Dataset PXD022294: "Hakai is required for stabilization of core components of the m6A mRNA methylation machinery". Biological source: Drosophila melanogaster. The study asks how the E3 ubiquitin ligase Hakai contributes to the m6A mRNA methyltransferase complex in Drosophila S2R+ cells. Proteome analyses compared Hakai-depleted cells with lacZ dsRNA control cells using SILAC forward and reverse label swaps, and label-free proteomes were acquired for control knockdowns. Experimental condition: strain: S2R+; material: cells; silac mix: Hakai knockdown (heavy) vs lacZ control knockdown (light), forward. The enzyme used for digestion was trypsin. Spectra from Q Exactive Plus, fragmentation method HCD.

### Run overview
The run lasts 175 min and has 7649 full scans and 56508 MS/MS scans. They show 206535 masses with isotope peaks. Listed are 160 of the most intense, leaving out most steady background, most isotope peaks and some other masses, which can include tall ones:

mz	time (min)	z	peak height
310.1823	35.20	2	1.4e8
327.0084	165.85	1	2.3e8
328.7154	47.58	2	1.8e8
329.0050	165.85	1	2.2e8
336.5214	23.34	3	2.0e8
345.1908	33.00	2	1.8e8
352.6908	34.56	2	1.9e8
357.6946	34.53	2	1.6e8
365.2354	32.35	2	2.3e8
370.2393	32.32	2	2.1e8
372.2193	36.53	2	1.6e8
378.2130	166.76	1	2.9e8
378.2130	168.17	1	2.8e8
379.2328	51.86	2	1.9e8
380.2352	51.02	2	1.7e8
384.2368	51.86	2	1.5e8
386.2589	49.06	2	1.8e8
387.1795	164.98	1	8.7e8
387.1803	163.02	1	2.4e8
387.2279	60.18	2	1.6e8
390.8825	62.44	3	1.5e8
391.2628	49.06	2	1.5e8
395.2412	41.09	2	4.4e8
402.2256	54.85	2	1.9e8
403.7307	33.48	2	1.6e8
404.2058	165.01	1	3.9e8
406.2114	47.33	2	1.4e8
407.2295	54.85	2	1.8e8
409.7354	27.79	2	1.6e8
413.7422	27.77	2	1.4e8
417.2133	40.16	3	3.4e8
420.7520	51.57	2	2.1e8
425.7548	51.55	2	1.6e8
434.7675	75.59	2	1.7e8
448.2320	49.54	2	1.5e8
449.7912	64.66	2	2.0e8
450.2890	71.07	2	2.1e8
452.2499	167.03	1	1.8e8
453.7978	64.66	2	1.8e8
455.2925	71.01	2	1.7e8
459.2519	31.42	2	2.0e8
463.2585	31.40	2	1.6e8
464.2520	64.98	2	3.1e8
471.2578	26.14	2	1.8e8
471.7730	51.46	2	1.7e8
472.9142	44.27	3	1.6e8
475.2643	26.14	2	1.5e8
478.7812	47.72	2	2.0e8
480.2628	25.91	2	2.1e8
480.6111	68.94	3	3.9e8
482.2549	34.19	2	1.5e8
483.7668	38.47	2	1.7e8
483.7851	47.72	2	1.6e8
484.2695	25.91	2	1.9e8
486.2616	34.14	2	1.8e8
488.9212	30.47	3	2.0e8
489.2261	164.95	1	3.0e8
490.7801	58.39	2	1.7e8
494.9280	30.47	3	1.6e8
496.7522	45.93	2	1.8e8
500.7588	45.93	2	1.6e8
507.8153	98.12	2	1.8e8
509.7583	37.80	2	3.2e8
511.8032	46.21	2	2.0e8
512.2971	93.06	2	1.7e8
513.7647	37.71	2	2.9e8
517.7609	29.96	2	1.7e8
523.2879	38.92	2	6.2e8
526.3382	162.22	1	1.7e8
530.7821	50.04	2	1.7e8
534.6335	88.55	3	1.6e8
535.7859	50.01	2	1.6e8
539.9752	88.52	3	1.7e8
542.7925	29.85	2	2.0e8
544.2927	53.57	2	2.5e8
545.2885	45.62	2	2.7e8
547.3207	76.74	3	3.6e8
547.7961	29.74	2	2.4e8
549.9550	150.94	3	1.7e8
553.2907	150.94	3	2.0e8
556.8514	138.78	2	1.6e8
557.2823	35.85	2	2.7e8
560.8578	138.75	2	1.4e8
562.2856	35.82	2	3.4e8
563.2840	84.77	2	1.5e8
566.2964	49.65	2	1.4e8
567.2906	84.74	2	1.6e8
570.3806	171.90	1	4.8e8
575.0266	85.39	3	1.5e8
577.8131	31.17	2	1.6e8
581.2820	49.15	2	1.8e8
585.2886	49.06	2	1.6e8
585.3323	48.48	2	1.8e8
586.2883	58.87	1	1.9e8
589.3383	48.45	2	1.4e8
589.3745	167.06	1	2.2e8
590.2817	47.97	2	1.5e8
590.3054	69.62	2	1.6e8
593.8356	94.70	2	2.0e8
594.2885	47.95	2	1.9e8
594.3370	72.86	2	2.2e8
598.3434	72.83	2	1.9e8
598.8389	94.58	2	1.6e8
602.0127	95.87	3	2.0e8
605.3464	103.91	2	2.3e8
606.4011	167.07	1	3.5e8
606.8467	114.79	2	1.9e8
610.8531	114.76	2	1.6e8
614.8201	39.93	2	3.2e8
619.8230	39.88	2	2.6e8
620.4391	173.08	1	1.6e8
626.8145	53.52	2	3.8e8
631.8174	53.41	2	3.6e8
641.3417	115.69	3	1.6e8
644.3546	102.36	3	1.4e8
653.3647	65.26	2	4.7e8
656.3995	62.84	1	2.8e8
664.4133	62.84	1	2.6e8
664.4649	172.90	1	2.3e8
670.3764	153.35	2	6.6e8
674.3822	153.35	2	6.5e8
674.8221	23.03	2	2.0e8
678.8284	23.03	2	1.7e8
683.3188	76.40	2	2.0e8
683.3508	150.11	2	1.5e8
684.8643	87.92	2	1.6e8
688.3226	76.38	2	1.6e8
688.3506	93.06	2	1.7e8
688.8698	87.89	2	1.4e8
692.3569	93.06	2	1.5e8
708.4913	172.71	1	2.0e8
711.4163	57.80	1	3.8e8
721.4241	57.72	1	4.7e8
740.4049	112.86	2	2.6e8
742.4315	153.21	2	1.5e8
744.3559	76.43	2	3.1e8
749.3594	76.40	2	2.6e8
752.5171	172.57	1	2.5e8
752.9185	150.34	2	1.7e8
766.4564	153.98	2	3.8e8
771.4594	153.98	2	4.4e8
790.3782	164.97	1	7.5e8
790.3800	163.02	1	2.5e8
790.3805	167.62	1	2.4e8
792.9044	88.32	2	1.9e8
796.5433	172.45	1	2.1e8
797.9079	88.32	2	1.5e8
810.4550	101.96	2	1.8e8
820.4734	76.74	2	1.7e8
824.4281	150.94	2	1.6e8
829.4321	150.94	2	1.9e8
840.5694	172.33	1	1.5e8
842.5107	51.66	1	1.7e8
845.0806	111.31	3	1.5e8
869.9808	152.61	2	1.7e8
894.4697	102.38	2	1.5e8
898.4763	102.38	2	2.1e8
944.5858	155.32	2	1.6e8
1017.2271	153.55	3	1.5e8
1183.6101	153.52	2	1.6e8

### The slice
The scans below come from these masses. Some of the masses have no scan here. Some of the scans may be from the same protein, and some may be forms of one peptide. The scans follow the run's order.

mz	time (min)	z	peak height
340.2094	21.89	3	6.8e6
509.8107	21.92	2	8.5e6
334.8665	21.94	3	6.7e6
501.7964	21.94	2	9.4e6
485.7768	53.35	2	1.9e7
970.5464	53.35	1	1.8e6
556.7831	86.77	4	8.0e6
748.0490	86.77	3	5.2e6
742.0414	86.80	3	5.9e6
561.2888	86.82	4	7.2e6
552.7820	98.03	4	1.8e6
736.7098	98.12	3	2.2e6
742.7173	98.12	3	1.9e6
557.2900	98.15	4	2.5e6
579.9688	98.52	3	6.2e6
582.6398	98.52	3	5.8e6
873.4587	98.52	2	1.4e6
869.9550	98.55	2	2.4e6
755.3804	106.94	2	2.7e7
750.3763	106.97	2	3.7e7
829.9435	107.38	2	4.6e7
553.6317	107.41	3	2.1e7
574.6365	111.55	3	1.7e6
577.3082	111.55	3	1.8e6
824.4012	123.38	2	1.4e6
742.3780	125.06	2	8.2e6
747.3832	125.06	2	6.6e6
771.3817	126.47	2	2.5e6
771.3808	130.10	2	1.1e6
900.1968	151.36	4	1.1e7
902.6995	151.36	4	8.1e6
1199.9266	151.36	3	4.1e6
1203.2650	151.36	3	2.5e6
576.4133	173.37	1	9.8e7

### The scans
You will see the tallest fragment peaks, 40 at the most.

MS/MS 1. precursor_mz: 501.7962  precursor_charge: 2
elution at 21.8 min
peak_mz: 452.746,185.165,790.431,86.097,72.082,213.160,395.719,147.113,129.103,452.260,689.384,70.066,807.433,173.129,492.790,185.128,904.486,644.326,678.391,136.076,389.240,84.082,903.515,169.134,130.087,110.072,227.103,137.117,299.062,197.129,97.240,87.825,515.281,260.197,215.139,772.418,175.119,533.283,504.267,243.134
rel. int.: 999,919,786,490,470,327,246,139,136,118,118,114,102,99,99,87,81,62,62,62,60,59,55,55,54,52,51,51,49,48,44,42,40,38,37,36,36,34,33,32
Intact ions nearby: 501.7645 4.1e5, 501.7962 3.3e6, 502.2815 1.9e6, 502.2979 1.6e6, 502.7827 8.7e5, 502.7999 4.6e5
Peptide call: VITGKDIEK
Match confidence: 99%
From: Programmed cell death protein 4 (Pdcd4, Q9VY91)
Fragment matches: Imm-V at 72.082, Imm-K-NH3 at 84.082, Imm-L/I at 86.097, y1-H2O at 129.103, y1-NH3 at 130.087, y1 at 147.113, a2 at 185.165, IT-H2O internal at 197.129, b2 at 213.160, IT internal at 215.139, IE internal at 243.134, y3 at 389.240, y7++ at 395.719, y8++ at 452.260, parent-H2O++ at 492.790, y4 at 504.267, y6 at 689.384, y7-H2O at 772.418, y7 at 790.431, y8 at 903.515

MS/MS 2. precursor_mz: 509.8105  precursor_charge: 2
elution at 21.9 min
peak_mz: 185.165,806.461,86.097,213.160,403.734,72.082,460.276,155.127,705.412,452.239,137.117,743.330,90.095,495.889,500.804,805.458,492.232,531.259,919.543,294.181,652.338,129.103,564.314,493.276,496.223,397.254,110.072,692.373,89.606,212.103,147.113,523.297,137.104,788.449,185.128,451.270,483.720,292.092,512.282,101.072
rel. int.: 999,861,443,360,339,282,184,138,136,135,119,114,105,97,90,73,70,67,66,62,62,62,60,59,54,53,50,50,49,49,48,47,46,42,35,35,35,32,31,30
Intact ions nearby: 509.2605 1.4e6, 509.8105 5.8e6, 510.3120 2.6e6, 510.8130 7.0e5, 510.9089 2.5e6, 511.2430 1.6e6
Against scan 1, this peptide measures about 16.03 Da heavier. The peaks in common include that scan's b2. Moved by the same mass, divided by the ion's charge: that scan's y6 to 705.412, y7 to 806.461, y7++ to 403.734, y8 to 919.543, y8++ to 460.276.
Peptide call: VITGK(+8)DIEK(+8)
Match confidence: 99%
From: Programmed cell death protein 4 (Pdcd4, Q9VY91)
Fragment matches: Imm-V at 72.082, Imm-L/I at 86.097, y1-H2O at 137.117, y1 at 155.127, a2 at 185.165, b2 at 213.160, y3 at 397.254, y7++ at 403.734, y8-H2O++ at 451.270, y8++ at 460.276, parent-H2O++ at 500.804, y4 at 512.282, y6 at 705.412, y7-H2O at 788.449, y7 at 806.461, y8 at 919.543

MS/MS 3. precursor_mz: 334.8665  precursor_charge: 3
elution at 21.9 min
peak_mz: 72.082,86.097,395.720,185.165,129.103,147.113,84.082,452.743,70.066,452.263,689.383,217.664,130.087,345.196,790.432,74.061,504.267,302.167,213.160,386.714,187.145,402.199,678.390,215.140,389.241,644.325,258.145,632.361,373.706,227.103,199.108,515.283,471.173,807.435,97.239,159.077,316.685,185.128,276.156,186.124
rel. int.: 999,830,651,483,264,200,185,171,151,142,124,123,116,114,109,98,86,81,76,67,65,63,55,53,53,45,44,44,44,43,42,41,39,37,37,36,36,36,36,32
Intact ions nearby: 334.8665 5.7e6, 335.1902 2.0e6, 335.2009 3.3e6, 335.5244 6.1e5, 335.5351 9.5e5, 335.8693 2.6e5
The same neutral mass as scan 1, at another charge and at about the same time. Recurring here: that scan's b2, y1, y3, y4, y6, y7, y7++ and y8++.
Peptide call: VITGKDIEK
Match confidence: 99%
From: Programmed cell death protein 4 (Pdcd4, Q9VY91)
Fragment matches: Imm-V at 72.082, y1++ at 74.061, Imm-K-NH3 at 84.082, Imm-L/I at 86.097, y1-H2O at 129.103, y1-NH3 at 130.087, y1 at 147.113, TG internal at 159.077, a2 at 185.165, GK internal at 186.124, IT-CO internal at 187.145, b2 at 213.160, IT internal at 215.140, y2-H2O at 258.145, y2 at 276.156, y5++ at 316.685, y6++ at 345.196, y7-H2O++ at 386.714, y3 at 389.241, y7++ at 395.720, TGKD internal at 402.199, y8++ at 452.263, y4 at 504.267, y5 at 632.361, y6 at 689.383, y7 at 790.432

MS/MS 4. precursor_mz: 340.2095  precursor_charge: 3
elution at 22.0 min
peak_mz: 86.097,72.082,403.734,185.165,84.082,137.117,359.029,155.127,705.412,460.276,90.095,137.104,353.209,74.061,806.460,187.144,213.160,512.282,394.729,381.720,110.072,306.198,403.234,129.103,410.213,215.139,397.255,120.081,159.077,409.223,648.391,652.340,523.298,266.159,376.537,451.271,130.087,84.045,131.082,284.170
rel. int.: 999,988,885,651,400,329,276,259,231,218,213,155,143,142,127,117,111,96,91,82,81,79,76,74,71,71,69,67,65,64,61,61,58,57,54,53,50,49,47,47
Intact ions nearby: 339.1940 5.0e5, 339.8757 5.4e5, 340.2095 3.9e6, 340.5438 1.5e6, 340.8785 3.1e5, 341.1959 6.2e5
The same neutral mass as scan 2, at another charge and at about the same time. Recurring here: scan 2's b2, y1, y3, y4, y6, y7, y7++ and y8++.
Peptide call: VITGK(+8)DIEK(+8)
Match confidence: 99%
From: Programmed cell death protein 4 (Pdcd4, Q9VY91)
Fragment matches: Imm-V at 72.082, Imm-T at 74.061, Imm-E-H2O at 84.045, Imm-L/I at 86.097, TG-CO internal at 131.082, y1-H2O at 137.117, y1 at 155.127, TG internal at 159.077, a2 at 185.165, IT-CO internal at 187.144, b2 at 213.160, IT internal at 215.139, y2-H2O at 266.159, y2 at 284.170, y6++ at 353.209, y7-H2O++ at 394.729, y3 at 397.255, y7++ at 403.734, TGK(+8)D internal at 410.213, y8-H2O++ at 451.271, y8++ at 460.276, y4 at 512.282, y5 at 648.391, y6 at 705.412, y7 at 806.460

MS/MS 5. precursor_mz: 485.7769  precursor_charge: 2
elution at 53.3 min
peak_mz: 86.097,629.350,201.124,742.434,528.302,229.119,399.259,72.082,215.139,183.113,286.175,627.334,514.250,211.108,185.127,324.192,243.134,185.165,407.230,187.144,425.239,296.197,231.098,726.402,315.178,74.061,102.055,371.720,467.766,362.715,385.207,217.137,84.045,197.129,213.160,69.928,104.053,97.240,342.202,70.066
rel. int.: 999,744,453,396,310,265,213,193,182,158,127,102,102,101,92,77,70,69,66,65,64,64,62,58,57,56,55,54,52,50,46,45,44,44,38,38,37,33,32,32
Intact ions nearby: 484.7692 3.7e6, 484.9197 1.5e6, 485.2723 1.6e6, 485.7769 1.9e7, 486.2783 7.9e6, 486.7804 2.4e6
Peptide call: EVITEITR(+10)
Match confidence: 99%
From: Programmed cell death protein 4 (Pdcd4, Q9VY91)
Fragment matches: Imm-V at 72.082, Imm-T at 74.061, Imm-E-H2O at 84.045, Imm-L/I at 86.097, a1 at 102.055, y1 at 185.127, VI-CO internal at 185.165, IT-CO internal at 187.144, IT-H2O internal at 197.129, a2 at 201.124, b2-H2O at 211.108, VI internal at 213.160, IT internal at 215.139, b2 at 229.119, TE internal at 231.098, EI internal at 243.134, y2 at 286.175, y5++ at 315.178, b3-H2O at 324.192, b3 at 342.202, y6-H2O++ at 362.715, y6++ at 371.720, y3 at 399.259, b4-H2O at 425.239, y4 at 528.302, y5 at 629.350, y6 at 742.434

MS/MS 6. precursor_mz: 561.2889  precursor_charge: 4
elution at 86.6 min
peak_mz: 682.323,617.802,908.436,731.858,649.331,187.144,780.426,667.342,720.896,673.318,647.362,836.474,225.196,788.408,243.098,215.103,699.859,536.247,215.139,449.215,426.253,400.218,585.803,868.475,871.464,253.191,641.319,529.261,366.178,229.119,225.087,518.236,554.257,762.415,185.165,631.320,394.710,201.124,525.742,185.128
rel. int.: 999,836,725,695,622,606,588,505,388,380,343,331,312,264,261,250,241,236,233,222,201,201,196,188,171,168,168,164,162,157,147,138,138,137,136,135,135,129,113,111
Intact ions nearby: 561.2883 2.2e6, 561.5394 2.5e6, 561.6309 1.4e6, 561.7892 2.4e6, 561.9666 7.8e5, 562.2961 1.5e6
Peptide call: EHVTSILVEIAM(ox)DHK(+8)DSQR(+10)
Match confidence: 99%
From: Programmed cell death protein 4 (Pdcd4, Q9VY91)
Fragment matches: y1 at 185.128, VT internal at 201.124, VE internal at 229.119, b3 at 366.178, y6++ at 394.710, y3 at 400.218, b4-H2O at 449.215, y8++ at 525.742, b5-H2O at 536.247, b5 at 554.257, y10-CH4SO++ at 585.803, y10++ at 617.802, b6-H2O at 649.331, b6 at 667.342, y11-H2O++ at 673.318, y11++ at 682.323, y12-CH4SO++ at 699.859, y12++ at 731.858, b7-H2O at 762.415, b7 at 780.426, y6 at 788.408

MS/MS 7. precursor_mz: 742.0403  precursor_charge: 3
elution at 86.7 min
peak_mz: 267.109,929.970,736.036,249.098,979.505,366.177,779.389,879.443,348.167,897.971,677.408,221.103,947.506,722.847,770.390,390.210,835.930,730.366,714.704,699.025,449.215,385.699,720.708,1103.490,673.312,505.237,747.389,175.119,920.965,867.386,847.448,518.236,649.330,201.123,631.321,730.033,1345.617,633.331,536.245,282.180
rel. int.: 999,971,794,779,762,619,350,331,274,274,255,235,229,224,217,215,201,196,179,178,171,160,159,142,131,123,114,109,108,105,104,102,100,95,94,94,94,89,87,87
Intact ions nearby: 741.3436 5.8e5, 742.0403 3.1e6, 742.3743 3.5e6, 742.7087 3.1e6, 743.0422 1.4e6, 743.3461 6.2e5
Compared with scan 6, this peptide measures about 18.03 Da lighter. Recurring here: that scan's b3. Moved by the same mass, divided by the ion's charge: that scan's y6 to 770.390, y6++ to 385.699, y11++ to 673.312, y12++ to 722.847.
Peptide call: EHVTSILVEIAM(ox)DHKDSQR
Match confidence: 99%
From: Programmed cell death protein 4 (Pdcd4, Q9VY91)
Fragment matches: y1 at 175.119, VT internal at 201.123, b2-H2O at 249.098, b2 at 267.109, b3-H2O at 348.167, b3 at 366.177, y6++ at 385.699, y3 at 390.210, b4-H2O at 449.215, y4 at 505.237, b5-H2O at 536.245, y5 at 633.331, b6-H2O at 649.330, y11++ at 673.312, y18+++ at 699.025, parent-CH4SO+++ at 720.708, y12++ at 722.847, parent-H2O+++ at 736.036, y13-CH4SO++ at 747.389, y6 at 770.390, y13++ at 779.389, y14++ at 835.930, y15-CH4SO++ at 847.448, y15++ at 879.443, y16-CH4SO++ at 897.971, y16-H2O++ at 920.965, y16++ at 929.970, y17-CH4SO++ at 947.506, y17++ at 979.505, y9 at 1103.490, y11 at 1345.617

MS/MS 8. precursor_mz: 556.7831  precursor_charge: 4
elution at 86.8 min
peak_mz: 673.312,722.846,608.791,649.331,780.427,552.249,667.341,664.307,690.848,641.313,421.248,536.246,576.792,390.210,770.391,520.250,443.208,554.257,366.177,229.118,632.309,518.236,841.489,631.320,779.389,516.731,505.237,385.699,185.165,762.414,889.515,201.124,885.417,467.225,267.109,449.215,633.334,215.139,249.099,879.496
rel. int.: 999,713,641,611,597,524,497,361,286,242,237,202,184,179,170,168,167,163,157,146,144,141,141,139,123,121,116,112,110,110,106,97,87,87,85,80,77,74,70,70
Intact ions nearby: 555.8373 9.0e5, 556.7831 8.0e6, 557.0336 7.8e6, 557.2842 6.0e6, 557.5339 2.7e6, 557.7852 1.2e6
The same neutral mass as scan 7, at another charge and at about the same time. The peaks in common include scan 7's y3, y4, y5, y6, y6++, y11++, y12++ and y13++.
Peptide call: EHVTSILVEIAM(ox)DHKDSQR
Match confidence: 99%
From: Programmed cell death protein 4 (Pdcd4, Q9VY91)
Fragment matches: VT internal at 201.124, VE internal at 229.118, b2-H2O at 249.099, b2 at 267.109, b3 at 366.177, y6++ at 385.699, y3 at 390.210, y7++ at 443.208, y11+++ at 449.215, b4 at 467.225, y4 at 505.237, y8++ at 516.731, y9-CH4SO++ at 520.250, b5-H2O at 536.246, y9++ at 552.249, b5 at 554.257, y10-CH4SO++ at 576.792, y10++ at 608.791, y5 at 633.334, b17+++ at 641.313, b6-H2O at 649.331, y11-H2O++ at 664.307, b6 at 667.341, y11++ at 673.312, y12-CH4SO++ at 690.848, y12++ at 722.846, b7-H2O at 762.414, y6 at 770.391, y13++ at 779.389, b7 at 780.427, b8 at 879.496, y7 at 885.417

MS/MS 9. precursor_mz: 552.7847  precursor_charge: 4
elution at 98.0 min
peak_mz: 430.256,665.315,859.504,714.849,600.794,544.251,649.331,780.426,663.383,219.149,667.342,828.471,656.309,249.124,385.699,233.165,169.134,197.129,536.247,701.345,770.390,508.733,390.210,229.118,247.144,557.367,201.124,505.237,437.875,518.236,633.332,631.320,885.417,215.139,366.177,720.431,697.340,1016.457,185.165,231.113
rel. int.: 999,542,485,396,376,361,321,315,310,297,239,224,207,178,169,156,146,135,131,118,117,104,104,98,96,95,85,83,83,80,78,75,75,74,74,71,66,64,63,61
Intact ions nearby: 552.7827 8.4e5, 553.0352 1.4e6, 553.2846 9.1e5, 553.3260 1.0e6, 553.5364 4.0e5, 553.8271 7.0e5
Compared with scan 7, this peptide measures about 15.99 Da lighter. Recurring here: scan 7's b3, y3, y4, y5, y6 and y6++. Shifted by that mass, divided by the ion's charge: scan 7's y11++ to 665.315, y12++ to 714.849.
Peptide call: EHVTSILVEIAMDHKDSQR
Match confidence: 99%
From: Programmed cell death protein 4 (Pdcd4, Q9VY91)
Fragment matches: VT internal at 201.124, VE internal at 229.118, b3 at 366.177, y6++ at 385.699, y3 at 390.210, y4 at 505.237, y8++ at 508.733, b5-H2O at 536.247, y9++ at 544.251, y10++ at 600.794, y5 at 633.332, b6-H2O at 649.331, y11-H2O++ at 656.309, y11++ at 665.315, b6 at 667.342, y12++ at 714.849, y6 at 770.390, b7 at 780.426, y7 at 885.417, y8 at 1016.457

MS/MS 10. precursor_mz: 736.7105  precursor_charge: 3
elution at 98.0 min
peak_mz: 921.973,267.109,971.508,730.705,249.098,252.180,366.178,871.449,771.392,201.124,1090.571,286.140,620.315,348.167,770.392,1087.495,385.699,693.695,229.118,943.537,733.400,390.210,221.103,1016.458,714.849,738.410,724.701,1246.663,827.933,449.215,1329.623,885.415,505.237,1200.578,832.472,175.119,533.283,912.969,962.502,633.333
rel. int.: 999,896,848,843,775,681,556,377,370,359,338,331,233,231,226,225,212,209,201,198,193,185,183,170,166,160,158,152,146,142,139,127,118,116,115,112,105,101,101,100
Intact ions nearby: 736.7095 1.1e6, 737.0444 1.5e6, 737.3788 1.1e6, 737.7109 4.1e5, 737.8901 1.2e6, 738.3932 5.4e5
The same neutral mass as scan 9, at another charge and at about the same time. Shared peaks include scan 9's y3, y4, y5, y6, y6++, y7, y8 and y12++.
Peptide call: EHVTSILVEIAMDHKDSQR
Match confidence: 99%
From: Programmed cell death protein 4 (Pdcd4, Q9VY91)
Fragment matches: y1 at 175.119, VT internal at 201.124, VE internal at 229.118, b2-H2O at 249.098, b2 at 267.109, b3-H2O at 348.167, b3 at 366.178, y6++ at 385.699, y3 at 390.210, b4-H2O at 449.215, y4 at 505.237, y5 at 633.333, y18+++ at 693.695, y12++ at 714.849, parent-H2O+++ at 730.705, y6 at 770.392, y13++ at 771.392, y14++ at 827.933, y15++ at 871.449, y7 at 885.415, y16-H2O++ at 912.969, y16++ at 921.973, y17-H2O++ at 962.502, y17++ at 971.508, y8 at 1016.458, y9 at 1087.495, y10 at 1200.578, y11 at 1329.623

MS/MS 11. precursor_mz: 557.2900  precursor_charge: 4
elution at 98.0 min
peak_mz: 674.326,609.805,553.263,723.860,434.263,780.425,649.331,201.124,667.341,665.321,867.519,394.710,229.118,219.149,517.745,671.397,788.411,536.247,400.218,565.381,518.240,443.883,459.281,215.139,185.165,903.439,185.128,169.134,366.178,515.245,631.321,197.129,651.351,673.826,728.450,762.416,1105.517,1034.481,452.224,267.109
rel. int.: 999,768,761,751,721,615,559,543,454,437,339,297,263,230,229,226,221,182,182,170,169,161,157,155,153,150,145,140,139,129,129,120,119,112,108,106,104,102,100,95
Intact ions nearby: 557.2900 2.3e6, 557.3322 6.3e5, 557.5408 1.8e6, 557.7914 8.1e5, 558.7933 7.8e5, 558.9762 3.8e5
Relative to scan 6, this peptide measures about 16.00 Da lighter. Shared peaks include scan 6's b3, b6, b7, y1, y3, y6 and y6++. Moved by the same mass, divided by the ion's charge: scan 6's y8++ to 517.745, y10++ to 609.805, y11++ to 674.326, y12++ to 723.860.
Peptide call: EHVTSILVEIAMDHK(+8)DSQR(+10)
Match confidence: 99%
From: Programmed cell death protein 4 (Pdcd4, Q9VY91)
Fragment matches: y1 at 185.128, VT internal at 201.124, VE internal at 229.118, b2 at 267.109, b3 at 366.178, y6++ at 394.710, y3 at 400.218, y7++ at 452.224, y4 at 515.245, y8++ at 517.745, b5-H2O at 536.247, y9++ at 553.263, y10++ at 609.805, b6-H2O at 649.331, y5 at 651.351, y11-H2O++ at 665.321, b6 at 667.341, y11++ at 674.326, y12++ at 723.860, b7-H2O at 762.416, b7 at 780.425, y6 at 788.411, y7 at 903.439, y8 at 1034.481, y9 at 1105.517

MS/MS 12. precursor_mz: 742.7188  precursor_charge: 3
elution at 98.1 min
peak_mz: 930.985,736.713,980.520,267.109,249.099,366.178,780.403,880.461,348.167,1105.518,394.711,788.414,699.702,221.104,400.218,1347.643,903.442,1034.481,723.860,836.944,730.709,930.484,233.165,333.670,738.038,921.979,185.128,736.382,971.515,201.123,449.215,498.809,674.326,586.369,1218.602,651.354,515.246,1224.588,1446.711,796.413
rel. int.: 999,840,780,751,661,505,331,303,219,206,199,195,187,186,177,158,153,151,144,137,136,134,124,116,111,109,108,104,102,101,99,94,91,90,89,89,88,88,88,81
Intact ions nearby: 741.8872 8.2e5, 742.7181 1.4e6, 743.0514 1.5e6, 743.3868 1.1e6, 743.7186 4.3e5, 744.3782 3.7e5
The same neutral mass as scan 11, in a different charge state and at about the same time. Recurring here: that scan's y5, y6, y6++, y7, y8, y9, y11++ and y12++.
Peptide call: EHVTSILVEIAMDHK(+8)DSQR(+10)
Match confidence: 99%
From: Programmed cell death protein 4 (Pdcd4, Q9VY91)
Fragment matches: y1 at 185.128, VT internal at 201.123, b2-H2O at 249.099, b2 at 267.109, b3-H2O at 348.167, b3 at 366.178, y6++ at 394.711, y3 at 400.218, b4-H2O at 449.215, y4 at 515.246, y5 at 651.354, y11++ at 674.326, y18+++ at 699.702, y12++ at 723.860, parent-H2O+++ at 736.713, y13++ at 780.403, y6 at 788.414, y14++ at 836.944, y15++ at 880.461, y7 at 903.442, y16-H2O++ at 921.979, y16++ at 930.985, y17-H2O++ at 971.515, y17++ at 980.520, y8 at 1034.481, y9 at 1105.518, y10 at 1218.602, y11 at 1347.643, y12 at 1446.711

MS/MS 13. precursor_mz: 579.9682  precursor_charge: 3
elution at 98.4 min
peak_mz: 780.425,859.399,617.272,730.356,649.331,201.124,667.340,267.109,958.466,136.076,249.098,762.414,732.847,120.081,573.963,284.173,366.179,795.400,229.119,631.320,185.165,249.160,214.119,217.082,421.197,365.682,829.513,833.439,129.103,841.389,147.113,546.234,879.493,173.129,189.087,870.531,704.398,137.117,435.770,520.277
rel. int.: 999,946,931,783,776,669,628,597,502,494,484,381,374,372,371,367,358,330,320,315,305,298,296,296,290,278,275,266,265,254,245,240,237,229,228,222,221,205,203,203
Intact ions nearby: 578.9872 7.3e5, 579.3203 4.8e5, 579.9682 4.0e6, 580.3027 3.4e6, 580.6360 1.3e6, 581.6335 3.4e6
Against scan 7, this peptide measures about 486.22 Da lighter. Recurring here: scan 7's b2 and b3. Shifted by that mass: scan 7's y5 to 147.113 (y1 here), y6 to 284.173 (y2 here), y9 to 617.272 (y5 here), y11 to 859.399 (y7 here).
Peptide call: EHVTSILVEIAM(ox)DHK
Match confidence: 99%
From: Programmed cell death protein 4 (Pdcd4, Q9VY91)
Fragment matches: y1-H2O at 129.103, y1 at 147.113, VT-CO internal at 173.129, TS internal at 189.087, VT internal at 201.124, VE internal at 229.119, b2-H2O at 249.098, b2 at 267.109, y2 at 284.173, y6++ at 365.682, b3 at 366.179, y7-H2O++ at 421.197, y4 at 546.234, parent-H2O+++ at 573.963, y5 at 617.272, b6-H2O at 649.331, b6 at 667.340, y6 at 730.356, b7-H2O at 762.414, b7 at 780.425, y7-CH4SO at 795.400, y7-H2O at 841.389, y7 at 859.399, b8 at 879.493, y8 at 958.466

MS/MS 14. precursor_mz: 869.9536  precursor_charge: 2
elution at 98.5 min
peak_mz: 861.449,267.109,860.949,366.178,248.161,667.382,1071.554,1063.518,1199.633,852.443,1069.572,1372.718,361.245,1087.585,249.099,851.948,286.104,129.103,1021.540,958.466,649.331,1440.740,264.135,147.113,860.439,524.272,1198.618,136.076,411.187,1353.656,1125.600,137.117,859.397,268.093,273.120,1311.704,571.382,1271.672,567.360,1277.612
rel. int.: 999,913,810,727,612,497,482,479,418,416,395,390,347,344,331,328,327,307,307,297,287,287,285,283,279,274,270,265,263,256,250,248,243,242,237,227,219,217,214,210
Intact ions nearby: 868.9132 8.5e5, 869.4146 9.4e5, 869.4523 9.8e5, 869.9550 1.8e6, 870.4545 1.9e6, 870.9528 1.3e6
Peptide call: EHVTSILVEIAM(ox)DHK via the M+1 peak
Match confidence: 99%
From: Programmed cell death protein 4 (Pdcd4, Q9VY91)
Fragment matches: y1-H2O at 129.103, y1 at 147.113, b2-H2O at 249.099, b2 at 267.109, b3 at 366.178, b6-H2O at 649.331, y7 at 859.397, parent-H2O++ at 860.439, y8 at 958.466, y9 at 1071.554, y11 at 1271.672, y12 at 1372.718

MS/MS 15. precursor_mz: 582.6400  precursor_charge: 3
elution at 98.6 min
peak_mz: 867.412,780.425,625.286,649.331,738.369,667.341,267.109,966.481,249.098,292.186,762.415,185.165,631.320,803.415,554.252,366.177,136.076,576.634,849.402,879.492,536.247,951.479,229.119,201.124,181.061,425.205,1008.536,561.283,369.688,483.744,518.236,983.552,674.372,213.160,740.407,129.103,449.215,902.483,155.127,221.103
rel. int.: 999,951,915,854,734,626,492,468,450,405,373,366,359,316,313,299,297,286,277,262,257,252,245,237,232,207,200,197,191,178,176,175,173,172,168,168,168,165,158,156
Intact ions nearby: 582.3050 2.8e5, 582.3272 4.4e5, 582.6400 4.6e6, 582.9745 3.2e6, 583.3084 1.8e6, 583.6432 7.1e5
Relative to scan 13, this peptide measures about 8.02 Da heavier. The peaks in common include that scan's b2, b3, b6, b7 and b8. Moved by the same mass, divided by the ion's charge: that scan's y1 to 155.127, y2 to 292.186, y5 to 625.286, y6 to 738.369, y6++ to 369.688.
Peptide call: EHVTSILVEIAM(ox)DHK(+8)
Match confidence: 99%
From: Programmed cell death protein 4 (Pdcd4, Q9VY91)
Fragment matches: y1 at 155.127, LV-CO internal at 185.165, VT internal at 201.124, LV internal at 213.160, VE internal at 229.119, b2-H2O at 249.098, b2 at 267.109, y2 at 292.186, b3 at 366.177, y6++ at 369.688, y7-H2O++ at 425.205, b4-H2O at 449.215, y8++ at 483.744, b5-H2O at 536.247, b5 at 554.252, y5-CH4SO at 561.283, parent-H2O+++ at 576.634, y5 at 625.286, b6-H2O at 649.331, b6 at 667.341, y6-CH4SO at 674.372, y6 at 738.369, y13++ at 740.407, b7-H2O at 762.415, b7 at 780.425, y7-CH4SO at 803.415, y7-H2O at 849.402, y7 at 867.412, b8 at 879.492, y8-CH4SO at 902.483, y8 at 966.481, b9 at 1008.536

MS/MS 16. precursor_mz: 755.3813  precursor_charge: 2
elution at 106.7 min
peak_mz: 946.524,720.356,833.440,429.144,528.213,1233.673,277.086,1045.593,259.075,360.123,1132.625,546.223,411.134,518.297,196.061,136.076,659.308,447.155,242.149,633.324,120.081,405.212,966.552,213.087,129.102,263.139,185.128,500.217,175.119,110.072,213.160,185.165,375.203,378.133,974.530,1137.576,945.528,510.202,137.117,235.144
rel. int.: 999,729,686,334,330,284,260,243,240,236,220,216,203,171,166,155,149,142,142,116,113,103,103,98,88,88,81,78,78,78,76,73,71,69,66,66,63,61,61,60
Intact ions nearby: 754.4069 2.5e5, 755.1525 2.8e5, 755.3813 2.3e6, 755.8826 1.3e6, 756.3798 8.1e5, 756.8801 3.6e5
Peptide call: EM(ox)TSVLISDLYGR(+10)
Match confidence: 99%
From: Programmed cell death protein 4 (Pdcd4, Q9VY91)
Fragment matches: Imm-Y at 136.076, y1 at 185.128, VL-CO internal at 185.165, b2-CH4SO at 213.087, VL internal at 213.160, y2 at 242.149, b2-H2O at 259.075, b2 at 277.086, b3-H2O at 360.123, b3 at 378.133, y3 at 405.212, b4-H2O at 447.155, y4 at 518.297, b5-H2O at 546.223, y5 at 633.324, b6-H2O at 659.308, y6 at 720.356, y7 at 833.440, y8 at 946.524, y9 at 1045.593, y10 at 1132.625, y11 at 1233.673

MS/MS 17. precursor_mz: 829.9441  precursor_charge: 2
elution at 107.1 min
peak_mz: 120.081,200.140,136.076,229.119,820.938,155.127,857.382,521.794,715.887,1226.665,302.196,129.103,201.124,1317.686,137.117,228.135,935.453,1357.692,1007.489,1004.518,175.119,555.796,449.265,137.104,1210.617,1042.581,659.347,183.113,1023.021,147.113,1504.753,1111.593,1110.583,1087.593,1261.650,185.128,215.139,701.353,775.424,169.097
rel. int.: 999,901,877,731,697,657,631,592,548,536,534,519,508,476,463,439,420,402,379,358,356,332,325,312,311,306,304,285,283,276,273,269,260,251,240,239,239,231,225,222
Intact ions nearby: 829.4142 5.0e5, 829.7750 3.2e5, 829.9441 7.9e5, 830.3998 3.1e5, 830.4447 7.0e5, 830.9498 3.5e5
Relative to scan 5, the neutral mass is about 688.33 Da heavier. Recurring here: scan 5's b2. Shifted by that mass, divided by the ion's charge: scan 5's y3 to 1087.593 (y8 here), y5 to 1317.686 (y10 here), y5++ to 659.347 (y10++ here), y6++ to 715.887 (y11++ here).
Peptide call: EVITEITR(+10)EEFFK(+8)
Match confidence: 99%
From: Programmed cell death protein 4 (Pdcd4, Q9VY91)
Fragment matches: Imm-F at 120.081, y1-H2O at 137.117, y1 at 155.127, a2 at 201.124, IT internal at 215.139, b2 at 229.119, y2 at 302.196, y3 at 449.265, y10++ at 659.347, y11++ at 715.887, parent-H2O++ at 820.938, y8 at 1087.593, b10 at 1210.617, y10 at 1317.686, b11 at 1357.692, b12 at 1504.753

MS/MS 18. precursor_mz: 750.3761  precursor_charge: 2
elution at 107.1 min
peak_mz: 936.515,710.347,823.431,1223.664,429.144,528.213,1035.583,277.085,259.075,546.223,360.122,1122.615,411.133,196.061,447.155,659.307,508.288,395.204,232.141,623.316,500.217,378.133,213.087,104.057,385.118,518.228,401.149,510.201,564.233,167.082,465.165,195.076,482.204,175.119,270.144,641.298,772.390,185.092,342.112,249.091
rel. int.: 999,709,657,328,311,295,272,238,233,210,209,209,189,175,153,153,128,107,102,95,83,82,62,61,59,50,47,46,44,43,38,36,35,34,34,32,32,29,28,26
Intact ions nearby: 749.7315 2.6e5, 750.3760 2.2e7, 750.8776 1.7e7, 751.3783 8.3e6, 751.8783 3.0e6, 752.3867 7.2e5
Against scan 16, the neutral mass is about 10.01 Da lighter. Shared peaks include scan 16's b2 and b3. Shifted by that mass: scan 16's y1 to 175.119, y2 to 232.141, y3 to 395.204, y4 to 508.288, y5 to 623.316.
Peptide call: EM(ox)TSVLISDLYGR
Match confidence: 99%
From: Programmed cell death protein 4 (Pdcd4, Q9VY91)
Fragment matches: y1 at 175.119, b2-CH4SO at 213.087, y2 at 232.141, a2 at 249.091, b2-H2O at 259.075, b2 at 277.085, b3-H2O at 360.122, b3 at 378.133, y3 at 395.204, b4-H2O at 447.155, b4 at 465.165, y4 at 508.288, b5-H2O at 546.223, b5 at 564.233, y5 at 623.316, b6-H2O at 659.307, y6 at 710.347, b7-H2O at 772.390, y7 at 823.431, y8 at 936.515, y9 at 1035.583, y10 at 1122.615, y11 at 1223.664

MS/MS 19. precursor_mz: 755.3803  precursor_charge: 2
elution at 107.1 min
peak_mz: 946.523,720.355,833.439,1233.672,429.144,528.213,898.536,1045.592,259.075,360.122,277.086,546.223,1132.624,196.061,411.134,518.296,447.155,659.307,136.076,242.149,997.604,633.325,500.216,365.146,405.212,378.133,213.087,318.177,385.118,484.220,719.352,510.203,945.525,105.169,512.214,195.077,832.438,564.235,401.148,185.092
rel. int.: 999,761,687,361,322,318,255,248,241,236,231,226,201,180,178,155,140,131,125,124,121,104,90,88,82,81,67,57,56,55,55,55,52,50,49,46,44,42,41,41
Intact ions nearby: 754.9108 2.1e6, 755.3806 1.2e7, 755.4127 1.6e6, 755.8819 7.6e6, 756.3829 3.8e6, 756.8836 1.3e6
Same precursor as scan 16 and at about the same time. Shared peaks include scan 16's y4, y5, y6, y7, y8, y9, y10 and y11.
Peptide call: EM(ox)TSVLISDLYGR(+10)
Match confidence: 99%
From: Programmed cell death protein 4 (Pdcd4, Q9VY91)
Fragment matches: Imm-Y at 136.076, b2-CH4SO at 213.087, y2 at 242.149, b2-H2O at 259.075, b2 at 277.086, b3-H2O at 360.122, b3 at 378.133, y3 at 405.212, b4-H2O at 447.155, y4 at 518.296, b5-H2O at 546.223, b5 at 564.235, y5 at 633.325, b6-H2O at 659.307, y6 at 720.355, y7 at 833.439, y8 at 946.523, y9 at 1045.592, y10 at 1132.624, y11 at 1233.672

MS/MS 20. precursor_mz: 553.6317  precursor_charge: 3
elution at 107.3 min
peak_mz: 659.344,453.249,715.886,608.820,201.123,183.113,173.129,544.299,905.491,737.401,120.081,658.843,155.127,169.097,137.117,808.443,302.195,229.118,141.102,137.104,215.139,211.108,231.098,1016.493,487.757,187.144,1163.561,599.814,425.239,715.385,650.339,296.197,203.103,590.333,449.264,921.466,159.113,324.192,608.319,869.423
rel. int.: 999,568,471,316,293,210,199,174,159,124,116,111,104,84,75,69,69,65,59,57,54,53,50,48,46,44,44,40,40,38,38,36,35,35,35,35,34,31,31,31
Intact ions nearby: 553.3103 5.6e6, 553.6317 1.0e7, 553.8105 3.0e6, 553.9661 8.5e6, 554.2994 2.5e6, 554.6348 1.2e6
The same neutral mass as scan 17, in a different charge state and at about the same time. Shared peaks include that scan's b2, y1, y2, y3, y10++ and y11++.
Peptide call: EVITEITR(+10)EEFFK(+8)
Match confidence: 99%
From: Programmed cell death protein 4 (Pdcd4, Q9VY91)
Fragment matches: Imm-F at 120.081, y1-H2O at 137.117, y1 at 155.127, IT-CO internal at 187.144, a2 at 201.123, TE-CO internal at 203.103, b2-H2O at 211.108, IT internal at 215.139, b2 at 229.118, TE internal at 231.098, y2 at 302.195, b3-H2O at 324.192, b4-H2O at 425.239, y3 at 449.264, y7++ at 487.757, y8++ at 544.299, y9-H2O++ at 599.814, y9++ at 608.820, y10-H2O++ at 650.339, y10++ at 659.344, y11++ at 715.886

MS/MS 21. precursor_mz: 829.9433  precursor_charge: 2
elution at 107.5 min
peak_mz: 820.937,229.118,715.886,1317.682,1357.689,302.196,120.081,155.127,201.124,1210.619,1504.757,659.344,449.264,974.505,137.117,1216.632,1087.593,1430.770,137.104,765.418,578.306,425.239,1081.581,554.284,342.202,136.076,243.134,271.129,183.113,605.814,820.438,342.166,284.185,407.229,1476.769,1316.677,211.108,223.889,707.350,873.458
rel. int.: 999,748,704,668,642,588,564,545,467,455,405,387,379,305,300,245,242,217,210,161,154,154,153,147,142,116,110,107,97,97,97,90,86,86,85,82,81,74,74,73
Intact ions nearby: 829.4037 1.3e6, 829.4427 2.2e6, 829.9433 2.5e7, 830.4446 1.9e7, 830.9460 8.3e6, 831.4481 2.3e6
Same neutral mass as scan 20, in a different charge state and at about the same time. Recurring here: scan 20's b2, y1, y2, y3, y10++ and y11++.
Peptide call: EVITEITR(+10)EEFFK(+8)
Match confidence: 99%
From: Programmed cell death protein 4 (Pdcd4, Q9VY91)
Fragment matches: Imm-F at 120.081, y1-H2O at 137.117, y1 at 155.127, a2 at 201.124, b2-H2O at 211.108, b2 at 229.118, EI internal at 243.134, y2-H2O at 284.185, y2 at 302.196, b3 at 342.202, b4-H2O at 425.239, y3 at 449.264, b5-H2O at 554.284, y4 at 578.306, b10++ at 605.814, y10++ at 659.344, y5 at 707.350, y11++ at 715.886, y12++ at 765.418, parent-H2O++ at 820.937, y6 at 873.458, y7 at 974.505, b9 at 1081.581, y8 at 1087.593, b10 at 1210.619, y9 at 1216.632, y10 at 1317.682, b11 at 1357.689, y11 at 1430.770, a12 at 1476.769, b12 at 1504.757

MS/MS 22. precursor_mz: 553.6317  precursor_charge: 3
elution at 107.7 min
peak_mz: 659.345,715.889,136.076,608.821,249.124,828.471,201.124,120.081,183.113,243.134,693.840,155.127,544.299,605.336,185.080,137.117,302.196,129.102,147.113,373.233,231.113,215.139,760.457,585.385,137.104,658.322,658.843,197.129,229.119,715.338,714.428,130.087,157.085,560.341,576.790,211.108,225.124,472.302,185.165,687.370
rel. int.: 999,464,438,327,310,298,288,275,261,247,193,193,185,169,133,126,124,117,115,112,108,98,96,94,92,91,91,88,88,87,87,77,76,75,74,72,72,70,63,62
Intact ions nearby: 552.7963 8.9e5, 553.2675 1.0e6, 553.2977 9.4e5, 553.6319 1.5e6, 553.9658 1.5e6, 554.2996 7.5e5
The same precursor as scan 20 and at about the same time. Shared peaks include scan 20's b2, y1, y2, y8++, y9++, y10++ and y11++.
Peptide call: EVITEITR(+10)EEFFK(+8)
Match confidence: 99%
From: Programmed cell death protein 4 (Pdcd4, Q9VY91)
Fragment matches: Imm-F at 120.081, y1-H2O at 137.117, y1 at 155.127, IT-H2O internal at 197.129, a2 at 201.124, b2-H2O at 211.108, IT internal at 215.139, EI-H2O internal at 225.124, b2 at 229.119, EI internal at 243.134, y2 at 302.196, y8++ at 544.299, y9++ at 608.821, y10++ at 659.345, y11++ at 715.889

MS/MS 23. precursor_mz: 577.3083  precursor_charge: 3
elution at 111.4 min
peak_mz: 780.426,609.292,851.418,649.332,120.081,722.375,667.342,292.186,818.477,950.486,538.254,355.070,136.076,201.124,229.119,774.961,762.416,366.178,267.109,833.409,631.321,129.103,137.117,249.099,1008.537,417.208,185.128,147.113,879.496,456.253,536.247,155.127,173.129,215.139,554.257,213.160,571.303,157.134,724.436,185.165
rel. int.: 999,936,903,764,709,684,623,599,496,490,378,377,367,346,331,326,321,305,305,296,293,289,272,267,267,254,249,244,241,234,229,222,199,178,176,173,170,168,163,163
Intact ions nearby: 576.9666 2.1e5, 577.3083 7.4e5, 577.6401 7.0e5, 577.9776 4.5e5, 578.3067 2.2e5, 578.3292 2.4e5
Relative to scan 15, the neutral mass is about 16.00 Da lighter. Recurring here: scan 15's b3, b5, b6, b7, b8, b9, y1 and y2. Shifted by that mass: that scan's y5 to 609.292, y6 to 722.375, y7 to 851.418, y8 to 950.486.
Peptide call: EHVTSILVEIAMDHK(+8)
Match confidence: 99%
From: Programmed cell death protein 4 (Pdcd4, Q9VY91)
Fragment matches: y1-H2O at 137.117, y1 at 155.127, IA-CO internal at 157.134, VT-CO internal at 173.129, IA internal at 185.128, LV-CO internal at 185.165, VT internal at 201.124, LV internal at 213.160, VE internal at 229.119, b2-H2O at 249.099, b2 at 267.109, y2 at 292.186, b3 at 366.178, y7-H2O++ at 417.208, b5-H2O at 536.247, y4 at 538.254, b5 at 554.257, parent-H2O+++ at 571.303, y5 at 609.292, b6-H2O at 649.332, b6 at 667.342, y6 at 722.375, b7-H2O at 762.416, b7 at 780.426, y7-H2O at 833.409, y7 at 851.418, b8 at 879.496, y8 at 950.486, b9 at 1008.537

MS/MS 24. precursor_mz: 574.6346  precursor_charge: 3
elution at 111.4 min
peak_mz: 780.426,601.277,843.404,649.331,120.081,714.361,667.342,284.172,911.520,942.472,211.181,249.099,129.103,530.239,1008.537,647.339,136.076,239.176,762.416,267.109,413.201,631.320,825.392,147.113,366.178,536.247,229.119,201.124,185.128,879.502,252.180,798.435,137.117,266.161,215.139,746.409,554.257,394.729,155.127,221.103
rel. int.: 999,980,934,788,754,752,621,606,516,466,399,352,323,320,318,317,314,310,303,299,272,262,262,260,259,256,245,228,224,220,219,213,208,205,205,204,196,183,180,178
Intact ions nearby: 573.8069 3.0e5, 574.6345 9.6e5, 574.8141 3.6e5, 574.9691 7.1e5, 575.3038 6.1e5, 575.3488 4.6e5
Relative to scan 23, this peptide measures about 8.02 Da lighter. Shared peaks include scan 23's b2, b3, b5, b6, b7, b8 and b9. Moved by the same mass: scan 23's y2 to 284.172, y4 to 530.239, y5 to 601.277, y6 to 714.361, y7 to 843.404.
Peptide call: EHVTSILVEIAMDHK
Match confidence: 99%
From: Programmed cell death protein 4 (Pdcd4, Q9VY91)
Fragment matches: y1-H2O at 129.103, y1 at 147.113, IA internal at 185.128, VT internal at 201.124, VE internal at 229.119, b2-H2O at 249.099, y2-H2O at 266.161, b2 at 267.109, y2 at 284.172, b3 at 366.178, y7-H2O++ at 413.201, y4 at 530.239, b5-H2O at 536.247, b5 at 554.257, y5 at 601.277, b6-H2O at 649.331, b6 at 667.342, y6 at 714.361, b7-H2O at 762.416, b7 at 780.426, y7-H2O at 825.392, y7 at 843.404, b8 at 879.502, y8 at 942.472, b9 at 1008.537

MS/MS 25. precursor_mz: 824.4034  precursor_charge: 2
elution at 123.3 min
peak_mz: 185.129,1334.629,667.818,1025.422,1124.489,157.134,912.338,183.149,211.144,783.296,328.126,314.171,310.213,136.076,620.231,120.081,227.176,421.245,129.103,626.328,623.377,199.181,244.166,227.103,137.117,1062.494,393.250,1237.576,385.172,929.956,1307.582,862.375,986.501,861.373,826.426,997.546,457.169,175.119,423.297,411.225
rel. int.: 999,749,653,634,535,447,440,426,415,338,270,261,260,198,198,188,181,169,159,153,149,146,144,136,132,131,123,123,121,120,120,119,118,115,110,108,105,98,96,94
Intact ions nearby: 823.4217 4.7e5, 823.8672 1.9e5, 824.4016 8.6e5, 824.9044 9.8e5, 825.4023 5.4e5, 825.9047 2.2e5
Peptide call: LAEPIVLEYYEHGD
Match confidence: 99%
From: Programmed cell death protein 4 (Pdcd4, Q9VY91)
Fragment matches: Imm-Y at 136.076, a2 at 157.134, PI-CO internal at 183.149, b2 at 185.129, PI internal at 211.144, EP internal at 227.103, PIV internal at 310.213, b3 at 314.171, y3 at 328.126, b4 at 411.225, PIVL internal at 423.297, y4 at 457.169, y5 at 620.231, b6 at 623.377, y11++ at 667.818, y6 at 783.296, y7 at 912.338, y8 at 1025.422, y9 at 1124.489, y10 at 1237.576, y11 at 1334.629

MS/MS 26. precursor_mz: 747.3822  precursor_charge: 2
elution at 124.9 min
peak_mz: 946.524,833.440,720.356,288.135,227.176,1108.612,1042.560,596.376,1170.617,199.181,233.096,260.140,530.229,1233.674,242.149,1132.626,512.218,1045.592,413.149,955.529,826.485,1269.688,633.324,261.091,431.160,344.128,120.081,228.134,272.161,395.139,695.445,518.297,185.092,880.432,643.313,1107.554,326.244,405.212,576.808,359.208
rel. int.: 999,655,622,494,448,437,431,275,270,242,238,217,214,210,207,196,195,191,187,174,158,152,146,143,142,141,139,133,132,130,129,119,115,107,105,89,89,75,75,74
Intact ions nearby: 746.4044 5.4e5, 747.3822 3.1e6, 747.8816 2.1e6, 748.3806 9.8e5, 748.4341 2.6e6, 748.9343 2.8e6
Compared with scan 19, this peptide measures about 16.00 Da lighter. The peaks in common include scan 19's y4, y5, y6, y7, y8, y9, y10 and y11. Moved by the same mass: scan 19's b2 to 261.091.
Peptide call: EMTSVLISDLYGR(+10)
Match confidence: 99%
From: Programmed cell death protein 4 (Pdcd4, Q9VY91)
Fragment matches: LI-CO internal at 199.181, LI internal at 227.176, a2 at 233.096, y2 at 242.149, b2 at 261.091, VLI internal at 326.244, b3-H2O at 344.128, y3 at 405.212, b4-H2O at 431.160, y4 at 518.297, b5-H2O at 530.229, y5 at 633.324, b6-H2O at 643.313, y6 at 720.356, y7 at 833.440, y8 at 946.524, y9 at 1045.592, y10 at 1132.626, y11 at 1233.674

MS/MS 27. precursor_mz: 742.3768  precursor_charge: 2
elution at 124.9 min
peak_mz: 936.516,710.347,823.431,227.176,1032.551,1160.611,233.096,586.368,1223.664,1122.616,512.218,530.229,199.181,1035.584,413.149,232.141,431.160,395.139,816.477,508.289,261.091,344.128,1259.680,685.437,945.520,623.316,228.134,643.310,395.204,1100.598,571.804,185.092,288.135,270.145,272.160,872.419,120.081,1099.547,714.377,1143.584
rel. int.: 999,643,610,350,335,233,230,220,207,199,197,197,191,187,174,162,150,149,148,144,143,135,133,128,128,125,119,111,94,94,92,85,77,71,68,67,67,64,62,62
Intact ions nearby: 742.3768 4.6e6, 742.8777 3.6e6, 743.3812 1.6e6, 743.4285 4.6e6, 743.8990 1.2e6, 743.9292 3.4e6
Compared with scan 26, this peptide measures about 10.01 Da lighter. Recurring here: scan 26's b2. Moved by the same mass: that scan's y2 to 232.141, y3 to 395.204, y4 to 508.289, y5 to 623.316, y6 to 710.347.
Peptide call: EMTSVLISDLYGR
Match confidence: 99%
From: Programmed cell death protein 4 (Pdcd4, Q9VY91)
Fragment matches: LI-CO internal at 199.181, LI internal at 227.176, y2 at 232.141, a2 at 233.096, b2 at 261.091, b3-H2O at 344.128, y3 at 395.204, b4-H2O at 431.160, y4 at 508.289, b5-H2O at 530.229, y5 at 623.316, b6-H2O at 643.310, y6 at 710.347, y7 at 823.431, y8 at 936.516, y9 at 1035.584, y10 at 1122.616, y11 at 1223.664

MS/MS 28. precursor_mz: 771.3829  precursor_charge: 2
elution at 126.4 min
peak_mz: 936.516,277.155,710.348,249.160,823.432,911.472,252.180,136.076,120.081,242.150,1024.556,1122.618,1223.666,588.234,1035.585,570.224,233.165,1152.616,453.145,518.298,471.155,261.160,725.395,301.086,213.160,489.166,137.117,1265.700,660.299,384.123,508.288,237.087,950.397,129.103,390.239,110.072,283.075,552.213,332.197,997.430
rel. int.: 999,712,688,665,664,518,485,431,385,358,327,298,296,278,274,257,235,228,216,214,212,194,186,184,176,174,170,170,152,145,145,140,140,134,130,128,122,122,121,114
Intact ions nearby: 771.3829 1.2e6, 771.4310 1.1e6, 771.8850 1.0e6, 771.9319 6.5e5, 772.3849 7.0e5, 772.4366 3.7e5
Compared with scan 18, the neutral mass is about 42.01 Da heavier. The peaks in common include scan 18's y4, y6, y7, y8, y9, y10 and y11.
Peptide call: (ac)-EM(ox)TSVLISDLYGR
Match confidence: 60%
From: Programmed cell death protein 4 (Pdcd4, Q9VY91), if the peptide is right
Fragment matches: Imm-Y at 136.076, VL internal at 213.160, LY-CO internal at 249.160, LY internal at 277.155, b2-H2O at 301.086, b4-H2O at 489.166, y4 at 508.288, y9++ at 518.298, b5-H2O at 588.234, y6 at 710.348, y7 at 823.432, y8 at 936.516, y9 at 1035.585, y10 at 1122.618, y11 at 1223.666

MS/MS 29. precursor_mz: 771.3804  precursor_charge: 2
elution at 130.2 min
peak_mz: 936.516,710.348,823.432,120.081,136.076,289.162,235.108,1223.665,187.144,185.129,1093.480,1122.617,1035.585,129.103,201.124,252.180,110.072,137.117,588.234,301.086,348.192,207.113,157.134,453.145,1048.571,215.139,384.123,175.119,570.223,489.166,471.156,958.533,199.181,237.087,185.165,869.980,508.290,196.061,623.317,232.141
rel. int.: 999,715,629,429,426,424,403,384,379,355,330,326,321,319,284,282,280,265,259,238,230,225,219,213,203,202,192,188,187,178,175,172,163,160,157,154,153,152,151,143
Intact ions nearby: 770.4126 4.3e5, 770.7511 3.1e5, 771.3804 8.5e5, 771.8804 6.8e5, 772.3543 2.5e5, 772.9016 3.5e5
Relative to scan 18, the neutral mass is about 42.01 Da heavier. Shared peaks include scan 18's y4, y5, y6, y7, y8, y9, y10 and y11.
Peptide call: (ac)-EM(ox)TSVLISDLYGR
Match confidence: 65%
From: Programmed cell death protein 4 (Pdcd4, Q9VY91), if the peptide is right
Fragment matches: Imm-Y at 136.076, y1 at 175.119, IS internal at 201.124, y2 at 232.141, b2-H2O at 301.086, b4-H2O at 489.166, y4 at 508.290, b5-H2O at 588.234, y5 at 623.317, y6 at 710.348, y7 at 823.432, y8 at 936.516, y9 at 1035.585, y10 at 1122.617, y11 at 1223.665

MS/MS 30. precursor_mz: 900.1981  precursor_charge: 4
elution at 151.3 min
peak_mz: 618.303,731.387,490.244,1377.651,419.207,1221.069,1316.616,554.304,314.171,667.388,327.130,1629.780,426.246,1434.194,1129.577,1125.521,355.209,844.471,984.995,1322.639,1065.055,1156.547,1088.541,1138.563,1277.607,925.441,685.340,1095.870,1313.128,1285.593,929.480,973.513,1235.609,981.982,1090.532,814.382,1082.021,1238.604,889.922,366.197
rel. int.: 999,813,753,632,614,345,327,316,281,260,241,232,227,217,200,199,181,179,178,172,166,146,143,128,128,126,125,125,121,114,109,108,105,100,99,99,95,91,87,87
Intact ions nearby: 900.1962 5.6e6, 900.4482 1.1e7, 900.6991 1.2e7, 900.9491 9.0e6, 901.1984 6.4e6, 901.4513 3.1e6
Peptide call: LAEPIVLEYYEHGDPHEVALSFDEILQAPM(ox)R
Match confidence: 90%
From: Programmed cell death protein 4 (Pdcd4, Q9VY91)
Fragment matches: b3 at 314.171, y3-CH4SO at 355.209, y6++ at 366.197, y3 at 419.207, y4-CH4SO at 426.246, y4 at 490.244, y5-CH4SO at 554.304, y5 at 618.303, y6-CH4SO at 667.388, y6 at 731.387, y7 at 844.471, y8 at 973.513, y17++ at 984.995, b19++ at 1082.021, y9 at 1088.541, b20++ at 1138.563, y10 at 1235.609, y22++ at 1285.593, b23++ at 1313.128, y11 at 1322.639, b24++ at 1377.651, b25++ at 1434.194, b14 at 1629.780

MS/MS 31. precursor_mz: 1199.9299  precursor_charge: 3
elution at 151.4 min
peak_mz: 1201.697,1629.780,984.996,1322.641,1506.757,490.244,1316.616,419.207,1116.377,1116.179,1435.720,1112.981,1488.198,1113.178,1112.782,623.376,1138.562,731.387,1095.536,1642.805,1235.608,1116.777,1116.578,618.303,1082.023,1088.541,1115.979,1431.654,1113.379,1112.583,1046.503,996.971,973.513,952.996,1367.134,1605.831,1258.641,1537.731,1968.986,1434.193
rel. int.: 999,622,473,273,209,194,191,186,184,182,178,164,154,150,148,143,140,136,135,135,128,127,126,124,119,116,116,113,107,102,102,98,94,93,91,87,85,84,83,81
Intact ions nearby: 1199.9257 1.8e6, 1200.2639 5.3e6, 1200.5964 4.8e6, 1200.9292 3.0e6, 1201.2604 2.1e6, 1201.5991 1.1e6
Same neutral mass as scan 30, at another charge and at about the same time. Recurring here: scan 30's y4, y5, y6, y8, y9, y10, y11 and y17++.
Peptide call: LAEPIVLEYYEHGDPHEVALSFDEILQAPM(ox)R
Match confidence: 99%
From: Programmed cell death protein 4 (Pdcd4, Q9VY91)
Fragment matches: y3 at 419.207, y4 at 490.244, y5 at 618.303, b6 at 623.376, y6 at 731.387, y17-CH4SO++ at 952.996, y8 at 973.513, y17++ at 984.996, b17++ at 996.971, b18++ at 1046.503, b19++ at 1082.023, y9 at 1088.541, y28+++ at 1095.536, b20++ at 1138.562, y10 at 1235.608, y11-CH4SO at 1258.641, y11 at 1322.641, y23++ at 1367.134, y24++ at 1431.654, b25++ at 1434.193, y12 at 1435.720, y25++ at 1488.198, y13 at 1506.757, y26++ at 1537.731, y14 at 1605.831, b14 at 1629.780, y28++ at 1642.805, y17 at 1968.986

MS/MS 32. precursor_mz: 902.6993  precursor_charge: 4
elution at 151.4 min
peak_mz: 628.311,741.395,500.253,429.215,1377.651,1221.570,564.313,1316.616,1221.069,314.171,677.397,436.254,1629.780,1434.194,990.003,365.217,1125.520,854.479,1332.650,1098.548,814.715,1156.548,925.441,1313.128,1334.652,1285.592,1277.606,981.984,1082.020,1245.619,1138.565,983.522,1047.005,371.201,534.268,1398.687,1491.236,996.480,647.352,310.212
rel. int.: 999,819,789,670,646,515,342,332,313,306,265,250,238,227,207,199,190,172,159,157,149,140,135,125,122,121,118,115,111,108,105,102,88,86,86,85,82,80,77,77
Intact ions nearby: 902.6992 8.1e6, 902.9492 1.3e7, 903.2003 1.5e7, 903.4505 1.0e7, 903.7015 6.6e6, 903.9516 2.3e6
Relative to scan 31, the neutral mass is about 10.00 Da heavier. Shared peaks include that scan's b14, b19++, b20++ and b25++. Shifted by that mass: that scan's y3 to 429.215, y4 to 500.253, y5 to 628.311, y6 to 741.395, y8 to 983.522.
Peptide call: LAEPIVLEYYEHGDPHEVALSFDEILQAPM(ox)R(+10)
Match confidence: 90%
From: Programmed cell death protein 4 (Pdcd4, Q9VY91)
Fragment matches: PIV internal at 310.212, b3 at 314.171, y3-CH4SO at 365.217, y6++ at 371.201, y3 at 429.215, y4-CH4SO at 436.254, y4 at 500.253, PHEVA internal at 534.268, y5-CH4SO at 564.313, y5 at 628.311, PHEVAL internal at 647.352, y6-CH4SO at 677.397, y6 at 741.395, y7 at 854.479, y8 at 983.522, y17++ at 990.003, b19++ at 1082.020, y9 at 1098.548, b20++ at 1138.565, y10 at 1245.619, b23++ at 1313.128, y11 at 1332.650, b24++ at 1377.651, b25++ at 1434.194, b14 at 1629.780

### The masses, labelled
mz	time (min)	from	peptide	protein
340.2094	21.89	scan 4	VITGK(+8)DIEK(+8)	Pdcd4
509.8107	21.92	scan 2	VITGK(+8)DIEK(+8)	Pdcd4
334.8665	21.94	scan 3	VITGKDIEK	Pdcd4
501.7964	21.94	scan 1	VITGKDIEK	Pdcd4
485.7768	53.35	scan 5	EVITEITR(+10)	Pdcd4
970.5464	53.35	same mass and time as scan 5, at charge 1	EVITEITR(+10)	Pdcd4
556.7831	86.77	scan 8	EHVTSILVEIAM(ox)DHKDSQR	Pdcd4
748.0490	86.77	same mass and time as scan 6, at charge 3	EHVTSILVEIAM(ox)DHK(+8)DSQR(+10)	Pdcd4
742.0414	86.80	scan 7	EHVTSILVEIAM(ox)DHKDSQR	Pdcd4
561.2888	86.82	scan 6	EHVTSILVEIAM(ox)DHK(+8)DSQR(+10)	Pdcd4
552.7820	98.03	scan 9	EHVTSILVEIAMDHKDSQR	Pdcd4
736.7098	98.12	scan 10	EHVTSILVEIAMDHKDSQR	Pdcd4
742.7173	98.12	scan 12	EHVTSILVEIAMDHK(+8)DSQR(+10)	Pdcd4
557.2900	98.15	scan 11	EHVTSILVEIAMDHK(+8)DSQR(+10)	Pdcd4
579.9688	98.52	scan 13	EHVTSILVEIAM(ox)DHK	Pdcd4
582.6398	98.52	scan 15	EHVTSILVEIAM(ox)DHK(+8)	Pdcd4
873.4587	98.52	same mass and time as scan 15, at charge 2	EHVTSILVEIAM(ox)DHK(+8)	Pdcd4
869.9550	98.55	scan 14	EHVTSILVEIAM(ox)DHK via the M+1 peak	Pdcd4
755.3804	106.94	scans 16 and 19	EM(ox)TSVLISDLYGR(+10)	Pdcd4
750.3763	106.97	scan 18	EM(ox)TSVLISDLYGR	Pdcd4
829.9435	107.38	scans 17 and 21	EVITEITR(+10)EEFFK(+8)	Pdcd4
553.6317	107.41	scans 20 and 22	EVITEITR(+10)EEFFK(+8)	Pdcd4
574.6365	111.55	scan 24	EHVTSILVEIAMDHK	Pdcd4
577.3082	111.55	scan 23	EHVTSILVEIAMDHK(+8)	Pdcd4
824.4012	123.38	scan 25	LAEPIVLEYYEHGD	Pdcd4
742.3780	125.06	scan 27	EMTSVLISDLYGR	Pdcd4
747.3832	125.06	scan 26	EMTSVLISDLYGR(+10)	Pdcd4
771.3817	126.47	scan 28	(ac)-EM(ox)TSVLISDLYGR (uncertain)	Pdcd4, if the peptide is right
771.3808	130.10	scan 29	(ac)-EM(ox)TSVLISDLYGR (uncertain)	Pdcd4, if the peptide is right
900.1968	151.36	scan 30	LAEPIVLEYYEHGDPHEVALSFDEILQAPM(ox)R	Pdcd4
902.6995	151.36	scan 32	LAEPIVLEYYEHGDPHEVALSFDEILQAPM(ox)R(+10)	Pdcd4
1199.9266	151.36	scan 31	LAEPIVLEYYEHGDPHEVALSFDEILQAPM(ox)R	Pdcd4
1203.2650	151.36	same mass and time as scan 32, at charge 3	LAEPIVLEYYEHGDPHEVALSFDEILQAPM(ox)R(+10)	Pdcd4
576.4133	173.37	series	probably an ethoxylated polymer, one of a series 44.026 Da apart in neutral mass	-

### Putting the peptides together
- Scans 1, 2, 3, 4, 5, 6, 7, 8, 9, 10, 11, 12, 13, 14, 15, 16, 17, 18, 19, 20, 21, 22, 23, 24, 25, 26, 27, 30, 31 and 32: 8 peptides of Programmed cell death protein 4 (Pdcd4, Q9VY91). These scans cover residues 187-271 of its 509 residues. Scans 28 and 29 may belong here too.